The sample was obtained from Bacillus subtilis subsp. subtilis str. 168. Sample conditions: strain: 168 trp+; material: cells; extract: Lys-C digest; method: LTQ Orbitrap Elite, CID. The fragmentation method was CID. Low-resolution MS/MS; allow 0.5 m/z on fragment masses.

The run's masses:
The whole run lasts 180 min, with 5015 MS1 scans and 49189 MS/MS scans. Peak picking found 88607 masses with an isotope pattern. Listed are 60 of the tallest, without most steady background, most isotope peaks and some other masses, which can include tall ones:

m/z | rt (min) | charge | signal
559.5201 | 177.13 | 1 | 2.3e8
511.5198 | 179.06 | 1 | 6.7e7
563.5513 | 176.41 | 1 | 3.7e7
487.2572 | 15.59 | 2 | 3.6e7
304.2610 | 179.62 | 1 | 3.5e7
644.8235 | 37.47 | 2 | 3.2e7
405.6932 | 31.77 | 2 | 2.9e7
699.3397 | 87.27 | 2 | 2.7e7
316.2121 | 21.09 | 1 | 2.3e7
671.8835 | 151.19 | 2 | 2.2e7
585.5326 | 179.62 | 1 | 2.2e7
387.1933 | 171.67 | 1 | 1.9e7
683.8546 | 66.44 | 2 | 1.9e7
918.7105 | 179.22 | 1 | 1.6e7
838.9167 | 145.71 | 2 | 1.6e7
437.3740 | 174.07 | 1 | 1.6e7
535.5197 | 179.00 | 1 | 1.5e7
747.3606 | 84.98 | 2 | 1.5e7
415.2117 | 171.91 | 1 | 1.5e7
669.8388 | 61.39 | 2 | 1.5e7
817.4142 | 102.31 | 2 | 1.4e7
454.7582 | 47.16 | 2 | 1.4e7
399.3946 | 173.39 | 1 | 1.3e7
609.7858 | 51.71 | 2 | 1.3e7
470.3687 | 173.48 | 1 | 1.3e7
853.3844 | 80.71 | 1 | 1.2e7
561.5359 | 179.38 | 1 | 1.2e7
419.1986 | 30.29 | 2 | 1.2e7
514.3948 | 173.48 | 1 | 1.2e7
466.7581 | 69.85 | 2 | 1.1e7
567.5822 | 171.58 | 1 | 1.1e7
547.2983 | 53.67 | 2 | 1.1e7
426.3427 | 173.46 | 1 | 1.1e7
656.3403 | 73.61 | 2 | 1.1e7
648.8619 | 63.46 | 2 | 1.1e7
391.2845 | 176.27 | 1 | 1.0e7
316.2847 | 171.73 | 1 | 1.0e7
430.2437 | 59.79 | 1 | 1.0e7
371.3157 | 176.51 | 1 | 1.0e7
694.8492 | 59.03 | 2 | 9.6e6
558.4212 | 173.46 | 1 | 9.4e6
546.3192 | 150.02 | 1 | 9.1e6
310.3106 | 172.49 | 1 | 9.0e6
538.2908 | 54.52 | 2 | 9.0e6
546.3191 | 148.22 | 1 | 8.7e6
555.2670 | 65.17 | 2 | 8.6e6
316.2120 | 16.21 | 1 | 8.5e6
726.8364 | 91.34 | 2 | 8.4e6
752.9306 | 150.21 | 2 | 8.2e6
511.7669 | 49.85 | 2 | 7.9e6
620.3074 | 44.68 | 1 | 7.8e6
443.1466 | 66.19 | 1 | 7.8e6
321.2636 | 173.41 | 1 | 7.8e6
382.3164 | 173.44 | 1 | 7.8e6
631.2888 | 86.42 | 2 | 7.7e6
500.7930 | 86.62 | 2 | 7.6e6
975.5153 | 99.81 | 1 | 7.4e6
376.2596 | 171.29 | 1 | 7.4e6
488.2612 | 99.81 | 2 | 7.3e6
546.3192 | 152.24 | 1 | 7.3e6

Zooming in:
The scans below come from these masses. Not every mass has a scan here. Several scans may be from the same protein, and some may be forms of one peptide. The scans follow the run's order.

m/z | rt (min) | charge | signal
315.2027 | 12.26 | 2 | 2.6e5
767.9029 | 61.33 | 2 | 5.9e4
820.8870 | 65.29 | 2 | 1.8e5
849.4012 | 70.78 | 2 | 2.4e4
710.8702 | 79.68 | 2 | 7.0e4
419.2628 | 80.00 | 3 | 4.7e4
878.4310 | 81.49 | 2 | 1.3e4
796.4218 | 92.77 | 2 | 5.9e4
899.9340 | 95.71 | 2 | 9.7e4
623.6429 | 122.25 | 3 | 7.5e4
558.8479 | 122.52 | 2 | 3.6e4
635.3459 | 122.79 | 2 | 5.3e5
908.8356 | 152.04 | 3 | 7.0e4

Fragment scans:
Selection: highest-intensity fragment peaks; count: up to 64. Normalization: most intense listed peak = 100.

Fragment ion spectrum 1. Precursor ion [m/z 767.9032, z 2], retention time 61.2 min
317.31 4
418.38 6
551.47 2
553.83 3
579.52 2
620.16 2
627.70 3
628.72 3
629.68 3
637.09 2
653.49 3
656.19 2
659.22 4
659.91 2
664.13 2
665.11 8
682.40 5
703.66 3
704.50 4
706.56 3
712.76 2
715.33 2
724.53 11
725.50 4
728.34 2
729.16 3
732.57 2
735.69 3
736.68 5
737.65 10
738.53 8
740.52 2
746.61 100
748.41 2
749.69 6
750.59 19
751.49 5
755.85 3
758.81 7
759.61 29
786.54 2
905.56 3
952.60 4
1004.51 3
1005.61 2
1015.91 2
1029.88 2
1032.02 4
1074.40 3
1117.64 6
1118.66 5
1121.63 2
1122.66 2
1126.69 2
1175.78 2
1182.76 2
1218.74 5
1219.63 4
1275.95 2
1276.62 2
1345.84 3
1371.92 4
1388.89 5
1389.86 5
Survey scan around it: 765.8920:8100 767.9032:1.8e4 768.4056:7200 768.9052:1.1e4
Peak annotations:
y3 +GLK: 317.31
y4 +T: 418.38
y7 +RVI: 786.54
y12²⁺: 665.11
b7: 905.56
b8 +V: 1004.51
b9 +I: 1117.64
b10 +T: 1218.74
b12 +GL: 1388.89
y10-NH3: 1126.69
b8 13C: 1005.61
b9 13C: 1118.66
b10 13C: 1219.63
b12 13C: 1389.86
Likeliest peptide: (+43.01)-YGQNNERVITGLK
Certainty: 0.85
Next best: none
Protein: Small ribosomal subunit protein uS8 (rpsH, P12879)

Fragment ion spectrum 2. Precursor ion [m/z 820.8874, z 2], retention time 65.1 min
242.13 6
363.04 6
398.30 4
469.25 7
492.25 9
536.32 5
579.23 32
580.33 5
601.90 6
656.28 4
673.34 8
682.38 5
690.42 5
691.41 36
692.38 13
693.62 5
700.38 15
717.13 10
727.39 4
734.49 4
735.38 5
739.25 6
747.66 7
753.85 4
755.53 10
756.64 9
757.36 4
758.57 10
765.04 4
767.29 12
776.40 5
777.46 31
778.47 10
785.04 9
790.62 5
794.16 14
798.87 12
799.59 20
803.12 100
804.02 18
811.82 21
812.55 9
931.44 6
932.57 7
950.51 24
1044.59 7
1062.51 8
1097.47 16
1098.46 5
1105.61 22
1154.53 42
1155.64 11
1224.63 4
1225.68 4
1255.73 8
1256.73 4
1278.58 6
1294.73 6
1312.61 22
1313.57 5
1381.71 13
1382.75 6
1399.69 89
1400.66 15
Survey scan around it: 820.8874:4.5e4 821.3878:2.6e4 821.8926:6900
Peak annotations:
y4: 492.25
y5 +S: 579.23
y6 +L: 692.38
y8 +EE: 950.51
y9 +F: 1097.47
y10 +G: 1154.53
y11 +T: 1255.73
y12 +G: 1312.61
y13 +S: 1399.69
y13²⁺: 700.38
b2 +LQ: 242.13
b7: 691.41
b10 +EEL: 1062.51
b12 +SE: 1278.58
y12-H2O: 1294.73
y13-H2O: 1381.71
y14-H2O²⁺: 755.53
b5-H2O: 469.25
b7-H2O: 673.34
b9-H2O: 931.44
b10-H2O: 1044.59
prec-H2O²⁺: 811.82
y5 13C: 580.33
y9 13C: 1098.46
y10 13C: 1155.64
y11 13C: 1256.73
y12 13C: 1313.57
y13-H2O 13C: 1382.75
y13 13C: 1400.66
Likeliest peptide: LQSGTGFEELSESEK
Certainty: 0.99
Next best: none
Protein: FMN-dependent NADH:quinone oxidoreductase 2 (azoR2, O32224)

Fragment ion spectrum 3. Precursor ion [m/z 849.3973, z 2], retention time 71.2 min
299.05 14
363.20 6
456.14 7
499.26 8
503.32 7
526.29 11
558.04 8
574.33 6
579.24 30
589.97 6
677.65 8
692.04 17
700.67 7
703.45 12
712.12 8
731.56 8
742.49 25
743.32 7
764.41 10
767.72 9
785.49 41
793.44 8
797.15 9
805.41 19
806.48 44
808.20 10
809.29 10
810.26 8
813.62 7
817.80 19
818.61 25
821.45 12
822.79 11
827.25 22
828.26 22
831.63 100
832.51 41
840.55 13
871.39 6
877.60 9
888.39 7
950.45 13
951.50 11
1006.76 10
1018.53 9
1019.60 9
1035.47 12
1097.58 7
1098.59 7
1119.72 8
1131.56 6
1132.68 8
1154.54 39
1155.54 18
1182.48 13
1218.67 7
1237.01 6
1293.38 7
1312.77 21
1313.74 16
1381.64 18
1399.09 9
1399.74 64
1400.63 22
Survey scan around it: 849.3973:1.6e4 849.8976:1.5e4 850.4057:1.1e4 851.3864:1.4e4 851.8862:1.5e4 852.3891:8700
Compared with scan 2, the neutral mass is about 57.02 Da heavier. Recurring here: scan 2's y5, y8, y9, y10, y12, y13 and y13²⁺. Shifted by that mass: that scan's b2 to 299.05, b10 to 1119.72.
Peak annotations:
y3 +SEK: 363.20
y5 +SE: 579.24
y7 +EL: 821.45
y8 +E: 950.45
y9 +F: 1097.58
y10 +G: 1154.54
y12 +GT: 1312.77
y13 +S: 1399.74
y13²⁺: 700.67
y14²⁺ +Q: 764.41
b2 +(+57.02)-LQ: 299.05
b8: 877.60
b10 +EL: 1119.72
y13-H2O: 1381.64
b5-H2O: 526.29
prec-H2O²⁺: 840.55
y10 13C: 1155.54
y12 13C: 1313.74
y13 13C: 1400.63
Likeliest peptide: (+57.02)-LQSGTGFEELSESEK
Certainty: 0.65
Next best: none
Protein: FMN-dependent NADH:quinone oxidoreductase 2 (azoR2, O32224), if the peptide is right

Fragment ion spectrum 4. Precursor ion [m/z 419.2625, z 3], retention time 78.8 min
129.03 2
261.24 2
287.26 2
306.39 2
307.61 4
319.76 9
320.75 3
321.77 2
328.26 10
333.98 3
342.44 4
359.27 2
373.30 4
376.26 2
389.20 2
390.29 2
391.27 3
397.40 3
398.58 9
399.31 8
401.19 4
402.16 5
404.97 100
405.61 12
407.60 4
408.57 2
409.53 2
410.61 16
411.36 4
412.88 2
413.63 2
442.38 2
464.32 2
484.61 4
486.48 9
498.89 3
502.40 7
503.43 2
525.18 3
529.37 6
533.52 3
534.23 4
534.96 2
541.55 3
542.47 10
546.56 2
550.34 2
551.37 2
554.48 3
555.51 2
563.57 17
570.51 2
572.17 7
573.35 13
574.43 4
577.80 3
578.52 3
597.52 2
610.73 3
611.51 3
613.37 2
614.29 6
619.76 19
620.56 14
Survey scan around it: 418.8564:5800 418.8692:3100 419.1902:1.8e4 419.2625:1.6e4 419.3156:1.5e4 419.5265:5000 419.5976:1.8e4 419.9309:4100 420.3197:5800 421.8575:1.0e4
Peak annotations:
y3 +ILK: 373.30
y4 +E: 502.40
y5 +A: 573.35
y8²⁺ +REI: 486.48
y4 13C: 503.43
y5 13C: 574.43
Likeliest peptide: (+43.01)-LKREIAEILK
Certainty: 0.75
Next best: LK(+43.01)REIAEILK 0.10
The peaks do not settle the modification site.
Protein: Small ribosomal subunit protein uS8 (rpsH, P12879)

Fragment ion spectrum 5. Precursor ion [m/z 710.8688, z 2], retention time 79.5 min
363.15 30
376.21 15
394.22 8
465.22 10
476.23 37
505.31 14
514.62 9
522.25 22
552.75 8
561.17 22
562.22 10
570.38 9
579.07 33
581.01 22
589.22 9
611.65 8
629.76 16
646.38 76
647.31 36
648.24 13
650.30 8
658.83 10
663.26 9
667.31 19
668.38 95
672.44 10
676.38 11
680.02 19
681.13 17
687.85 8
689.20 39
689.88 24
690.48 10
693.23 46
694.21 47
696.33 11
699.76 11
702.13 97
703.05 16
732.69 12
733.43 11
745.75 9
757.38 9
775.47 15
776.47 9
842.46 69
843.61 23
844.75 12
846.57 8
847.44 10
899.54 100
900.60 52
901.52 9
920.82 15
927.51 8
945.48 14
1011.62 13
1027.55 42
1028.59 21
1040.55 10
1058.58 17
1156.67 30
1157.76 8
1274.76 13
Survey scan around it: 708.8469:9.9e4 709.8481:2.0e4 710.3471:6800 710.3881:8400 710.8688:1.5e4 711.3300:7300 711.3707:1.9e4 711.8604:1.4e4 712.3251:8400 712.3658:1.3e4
Peak annotations:
y3 +TDK: 363.15
y4 +L: 476.23
y5 +L: 589.22
y6 +G: 646.38
y8 +PV: 842.46
y9 +G: 899.54
y10 +Q: 1027.55
y11 +E: 1156.67
b3 +YTE: 394.22
b4 +Q: 522.25
b6 +GP: 676.38
b7 +V: 775.47
b9 +GL: 945.48
b10 +L: 1058.58
b12 +TD: 1274.76
b3-H2O: 376.21
b5-H2O: 561.17
b7-H2O: 757.38
b9-H2O: 927.51
b10-H2O: 1040.55
b4-NH3 or y10-H2O²⁺: 505.31
y11²⁺ or b5: 579.07
prec-H2O²⁺: 702.13
y6 13C: 647.31
b7 13C: 776.47
y8 13C: 843.61
y9 13C: 900.60
y10 13C: 1028.59
y11 13C: 1157.76
Likeliest peptide: YTEQGPVGLLTDK
Certainty: 0.99
Next best: none
Protein: FMN-dependent NADH:quinone oxidoreductase 2 (azoR2, O32224)

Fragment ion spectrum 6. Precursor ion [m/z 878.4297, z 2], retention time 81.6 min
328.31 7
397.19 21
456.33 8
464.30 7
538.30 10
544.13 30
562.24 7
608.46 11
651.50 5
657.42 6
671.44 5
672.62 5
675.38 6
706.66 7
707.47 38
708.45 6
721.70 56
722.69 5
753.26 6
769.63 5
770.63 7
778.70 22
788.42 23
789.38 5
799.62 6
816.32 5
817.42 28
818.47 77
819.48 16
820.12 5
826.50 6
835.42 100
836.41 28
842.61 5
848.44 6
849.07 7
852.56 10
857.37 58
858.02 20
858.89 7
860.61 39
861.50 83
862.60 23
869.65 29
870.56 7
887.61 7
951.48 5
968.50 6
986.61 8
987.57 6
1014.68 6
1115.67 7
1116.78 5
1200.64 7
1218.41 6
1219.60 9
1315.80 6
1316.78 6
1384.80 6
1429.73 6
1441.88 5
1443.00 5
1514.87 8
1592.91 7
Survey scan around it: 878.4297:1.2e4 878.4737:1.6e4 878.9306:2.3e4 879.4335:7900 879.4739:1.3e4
Peak annotations:
y4: 538.30
y5 +I: 651.50
y6 +H: 788.42
y7 +V: 887.61
y8 +V: 986.61
y9 +E: 1115.67
y12 +PND: 1441.88
y12²⁺: 721.70
y13²⁺ +N: 778.70
b9: 968.50
b7-NH3: 753.26
b9-NH3: 951.48
b11-H2O: 1200.64
b13-NH3: 1429.73
prec-H2O²⁺: 869.65
y6 13C: 789.38
y8 13C: 987.57
y9 13C: 1116.78
y12 13C: 1443.00
Likeliest peptide: EANPNDEVVHIDLYK
Certainty: 0.99
Next best: none
Protein: FMN-dependent NADH:quinone oxidoreductase 2 (azoR2, O32224)

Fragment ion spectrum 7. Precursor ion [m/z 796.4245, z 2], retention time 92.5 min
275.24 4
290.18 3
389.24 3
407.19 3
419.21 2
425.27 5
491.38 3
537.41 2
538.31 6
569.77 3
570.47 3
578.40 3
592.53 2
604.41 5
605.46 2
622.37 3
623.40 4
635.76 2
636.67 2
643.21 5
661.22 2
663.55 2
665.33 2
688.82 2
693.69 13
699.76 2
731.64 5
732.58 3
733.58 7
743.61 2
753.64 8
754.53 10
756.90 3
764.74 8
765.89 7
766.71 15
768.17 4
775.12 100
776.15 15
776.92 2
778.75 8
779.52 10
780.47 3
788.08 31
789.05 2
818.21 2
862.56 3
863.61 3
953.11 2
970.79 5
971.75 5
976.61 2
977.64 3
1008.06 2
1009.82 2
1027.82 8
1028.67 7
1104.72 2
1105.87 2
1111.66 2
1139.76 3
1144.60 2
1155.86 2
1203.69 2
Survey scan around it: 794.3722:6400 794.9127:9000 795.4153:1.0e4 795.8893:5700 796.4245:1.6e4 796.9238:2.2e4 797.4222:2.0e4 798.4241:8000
Peak annotations:
y2 +KK: 275.24
y4 +TD: 491.38
y10: 1027.82
y11 +Q: 1155.86
y11²⁺: 578.40
y13²⁺ +TE: 693.69
b5: 622.37
b2-H2O: 290.18
Likeliest peptide: (+43.01)-YTEQGPVGLLTDKK
Certainty: 0.85
Next best: none
Protein: FMN-dependent NADH:quinone oxidoreductase 2 (azoR2, O32224)

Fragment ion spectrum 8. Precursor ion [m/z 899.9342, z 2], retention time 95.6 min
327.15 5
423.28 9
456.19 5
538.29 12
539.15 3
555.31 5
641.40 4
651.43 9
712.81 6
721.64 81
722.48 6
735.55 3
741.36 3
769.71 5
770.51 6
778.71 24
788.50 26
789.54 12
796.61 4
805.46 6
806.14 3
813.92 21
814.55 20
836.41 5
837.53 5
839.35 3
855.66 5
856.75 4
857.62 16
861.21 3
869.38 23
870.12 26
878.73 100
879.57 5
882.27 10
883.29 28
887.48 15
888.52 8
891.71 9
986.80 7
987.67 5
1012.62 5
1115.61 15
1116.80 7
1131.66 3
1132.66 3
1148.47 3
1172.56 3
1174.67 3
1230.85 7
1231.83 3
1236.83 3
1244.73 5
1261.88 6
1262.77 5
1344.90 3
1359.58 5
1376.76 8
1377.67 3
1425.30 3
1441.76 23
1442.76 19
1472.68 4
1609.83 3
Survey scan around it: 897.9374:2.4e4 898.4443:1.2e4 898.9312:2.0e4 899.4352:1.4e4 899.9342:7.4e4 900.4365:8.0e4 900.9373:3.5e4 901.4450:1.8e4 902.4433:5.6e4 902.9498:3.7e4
Compared with scan 6, the neutral mass is about 43.01 Da heavier. Shared peaks include scan 6's y4, y5, y6, y7, y9, y12, y12²⁺ and y13²⁺.
Peak annotations:
y3 +LYK: 423.28
y4 +D: 538.29
y5 +I: 651.43
y6 +H: 788.50
y7 +V: 887.48
y9 +EV: 1115.61
y12 +PND: 1441.76
y12²⁺: 721.64
y13²⁺ +N: 778.71
y14²⁺ +A: 813.92
b10: 1148.47
b12 +ID: 1376.76
y6-H2O: 770.51
y14-NH3: 1609.83
b11-NH3: 1244.73
b12-NH3: 1359.58
b13-NH3: 1472.68
y4 13C: 539.15
y6 13C: 789.54
y7 13C: 888.52
y9 13C: 1116.80
b12 13C: 1377.67
y12 13C: 1442.76
Likeliest peptide: (+43.01)-EANPNDEVVHIDLYK
Certainty: 0.85
Next best: none
Protein: FMN-dependent NADH:quinone oxidoreductase 2 (azoR2, O32224)

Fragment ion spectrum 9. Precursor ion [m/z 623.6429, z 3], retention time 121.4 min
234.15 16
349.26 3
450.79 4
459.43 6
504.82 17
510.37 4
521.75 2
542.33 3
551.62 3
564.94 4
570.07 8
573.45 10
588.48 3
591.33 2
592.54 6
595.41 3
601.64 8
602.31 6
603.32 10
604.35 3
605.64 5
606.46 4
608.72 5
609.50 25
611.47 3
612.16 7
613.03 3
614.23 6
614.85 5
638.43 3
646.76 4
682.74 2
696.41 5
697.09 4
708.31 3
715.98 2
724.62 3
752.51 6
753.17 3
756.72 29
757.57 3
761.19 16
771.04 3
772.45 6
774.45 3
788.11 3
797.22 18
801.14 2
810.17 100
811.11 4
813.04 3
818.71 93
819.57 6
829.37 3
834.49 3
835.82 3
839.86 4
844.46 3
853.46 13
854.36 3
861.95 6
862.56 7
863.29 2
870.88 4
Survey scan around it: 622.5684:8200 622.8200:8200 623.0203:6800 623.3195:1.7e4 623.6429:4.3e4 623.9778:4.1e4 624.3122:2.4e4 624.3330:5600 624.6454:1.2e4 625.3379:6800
Peak annotations:
y2 +SK: 234.15
y3 +D: 349.26
y7: 853.46
b9²⁺: 573.45
b12²⁺ +FVE: 761.19
b13²⁺ +D: 818.71
y10-H2O²⁺: 603.32
y7 13C: 854.36
Likeliest peptide: (+43.01)-REGFIRDVEFVEDSK
Certainty: 0.65
Next best: none
Protein: Small ribosomal subunit protein uS8 (rpsH, P12879), if the peptide is right

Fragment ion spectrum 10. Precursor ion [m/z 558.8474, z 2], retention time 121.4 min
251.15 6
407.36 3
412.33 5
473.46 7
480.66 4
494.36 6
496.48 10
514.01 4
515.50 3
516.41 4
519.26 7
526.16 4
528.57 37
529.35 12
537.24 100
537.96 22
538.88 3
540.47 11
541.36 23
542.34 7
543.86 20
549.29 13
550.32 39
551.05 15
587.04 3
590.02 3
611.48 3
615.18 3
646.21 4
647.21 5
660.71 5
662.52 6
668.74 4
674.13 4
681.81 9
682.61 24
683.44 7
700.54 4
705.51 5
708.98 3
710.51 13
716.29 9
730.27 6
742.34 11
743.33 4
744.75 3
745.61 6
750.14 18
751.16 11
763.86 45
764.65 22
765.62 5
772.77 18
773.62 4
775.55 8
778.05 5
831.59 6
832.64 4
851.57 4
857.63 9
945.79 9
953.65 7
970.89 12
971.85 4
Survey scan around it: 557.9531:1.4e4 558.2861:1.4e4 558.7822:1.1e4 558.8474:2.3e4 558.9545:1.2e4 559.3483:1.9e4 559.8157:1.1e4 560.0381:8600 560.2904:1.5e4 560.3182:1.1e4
Peak annotations:
y3 +FLK: 407.36
y5 +RV: 662.52
y6 +I: 775.55
y8 +GI: 945.79
b5: 611.48
b6 +V: 710.51
b7 +F: 857.63
b8 +L: 970.89
b8-NH3: 953.65
prec-H2O²⁺: 550.32
b8 13C: 971.85
Likeliest peptide: (+43.01)-QGIIRVFLK
Certainty: 0.35
Next best: none
Protein: Small ribosomal subunit protein uS8 (rpsH, P12879), if the peptide is right

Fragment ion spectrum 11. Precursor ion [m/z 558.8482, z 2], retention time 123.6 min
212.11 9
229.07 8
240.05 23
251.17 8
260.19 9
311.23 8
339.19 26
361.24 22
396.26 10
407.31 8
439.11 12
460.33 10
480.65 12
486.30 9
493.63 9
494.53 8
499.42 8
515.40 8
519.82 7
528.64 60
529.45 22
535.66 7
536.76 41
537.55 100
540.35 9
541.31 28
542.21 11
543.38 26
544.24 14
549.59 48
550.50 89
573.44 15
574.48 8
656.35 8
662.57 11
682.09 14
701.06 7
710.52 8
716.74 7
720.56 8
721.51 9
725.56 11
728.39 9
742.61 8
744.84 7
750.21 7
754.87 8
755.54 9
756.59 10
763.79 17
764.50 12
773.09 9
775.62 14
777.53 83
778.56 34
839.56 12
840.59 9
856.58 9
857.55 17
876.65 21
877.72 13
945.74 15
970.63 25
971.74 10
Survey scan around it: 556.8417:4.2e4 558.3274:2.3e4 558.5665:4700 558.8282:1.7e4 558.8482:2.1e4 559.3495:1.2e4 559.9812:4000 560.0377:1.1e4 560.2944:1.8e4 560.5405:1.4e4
Peak annotations:
y2 +LK: 260.19
y3 +F: 407.31
y5 +RV: 662.57
y6 +I: 775.62
y8 +GI: 945.74
b2 +(+43.01)-QG: 229.07
b6: 710.52
b7 +F: 857.55
b8 +L: 970.63
b2-NH3: 212.11
b7-H2O: 839.56
prec-H2O²⁺: 549.59
b8 13C: 971.74
Likeliest peptide: (+43.01)-QGIIRVFLK
Certainty: 0.75
Next best: none
Protein: Small ribosomal subunit protein uS8 (rpsH, P12879), if the peptide is right

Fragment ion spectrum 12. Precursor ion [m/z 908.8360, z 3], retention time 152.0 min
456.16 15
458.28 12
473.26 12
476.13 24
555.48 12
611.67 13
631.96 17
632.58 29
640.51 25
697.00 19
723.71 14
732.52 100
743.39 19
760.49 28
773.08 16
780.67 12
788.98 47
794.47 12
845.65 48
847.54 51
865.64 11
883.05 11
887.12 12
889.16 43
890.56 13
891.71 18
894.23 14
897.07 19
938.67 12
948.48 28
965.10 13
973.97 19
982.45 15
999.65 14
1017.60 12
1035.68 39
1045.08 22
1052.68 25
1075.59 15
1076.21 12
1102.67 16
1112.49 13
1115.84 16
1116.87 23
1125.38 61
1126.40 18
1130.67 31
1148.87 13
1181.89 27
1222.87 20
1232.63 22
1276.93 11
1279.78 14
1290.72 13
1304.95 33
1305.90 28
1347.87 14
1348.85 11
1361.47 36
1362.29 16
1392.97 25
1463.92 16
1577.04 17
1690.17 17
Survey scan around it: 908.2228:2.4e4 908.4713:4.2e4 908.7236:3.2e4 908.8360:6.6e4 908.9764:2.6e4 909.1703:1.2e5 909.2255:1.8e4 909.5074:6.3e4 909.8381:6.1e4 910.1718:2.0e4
Peak annotations:
y6: 632.58
y7 +Q: 760.49
y8 +S: 847.54
y9 +T: 948.48
y10 +S: 1035.68
y11 +I: 1148.87
y18²⁺: 894.23
b4: 473.26
b8: 938.67
b9 +N: 1052.68
b10²⁺ +G: 555.48
b11 +L: 1222.87
b12 +G: 1279.78
b12²⁺: 640.51
b13 +I: 1392.97
b13²⁺: 697.00
b14 +A: 1463.92
b14²⁺: 732.52
b15 +I: 1577.04
b15²⁺: 788.98
b16 +I: 1690.17
b16²⁺: 845.65
b17²⁺ +S: 889.16
b21²⁺: 1075.59
b22²⁺ +V: 1125.38
b23²⁺ +L: 1181.89
y4-H2O: 458.28
y10-H2O: 1017.60
y11-H2O: 1130.67
y14²⁺ or b14-H2O²⁺: 723.71
Likeliest peptide: (+43.01)-SNEVPRVLNGLGIAIISTSQGVLTDK
Certainty: 0.65
Next best: none
Protein: Small ribosomal subunit protein uS8 (rpsH, P12879), if the peptide is right

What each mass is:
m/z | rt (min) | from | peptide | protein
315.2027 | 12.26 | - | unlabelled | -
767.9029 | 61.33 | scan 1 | (+43.01)-YGQNNERVITGLK | rpsH
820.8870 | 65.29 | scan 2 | LQSGTGFEELSESEK | azoR2
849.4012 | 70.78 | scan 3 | (+57.02)-LQSGTGFEELSESEK (uncertain) | azoR2, if the peptide is right
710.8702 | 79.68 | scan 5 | YTEQGPVGLLTDK | azoR2
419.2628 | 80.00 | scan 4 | (+43.01)-LKREIAEILK (site uncertain) | rpsH
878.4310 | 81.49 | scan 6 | EANPNDEVVHIDLYK | azoR2
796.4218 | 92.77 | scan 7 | (+43.01)-YTEQGPVGLLTDKK | azoR2
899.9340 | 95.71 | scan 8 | (+43.01)-EANPNDEVVHIDLYK | azoR2
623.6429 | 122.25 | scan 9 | (+43.01)-REGFIRDVEFVEDSK (uncertain) | rpsH, if the peptide is right
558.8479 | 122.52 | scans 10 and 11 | (+43.01)-QGIIRVFLK (uncertain) | rpsH, if the peptide is right
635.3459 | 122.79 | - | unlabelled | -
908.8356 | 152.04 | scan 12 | (+43.01)-SNEVPRVLNGLGIAIISTSQGVLTDK (uncertain) | rpsH, if the peptide is right

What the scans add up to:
- Scans 1 and 4: 2 peptides of Small ribosomal subunit protein uS8 (rpsH, P12879). These scans cover residues 32-41 and 66-78 of its 132 residues. Scans 9, 10, 11 and 12 may belong here too.
- Scans 2, 5, 6, 7 and 8: 4 peptides of FMN-dependent NADH:quinone oxidoreductase 2 (azoR2, O32224). These scans cover residues 32-46, 63-77 and 127-140 of its 211 residues. Scan 3 may belong here too.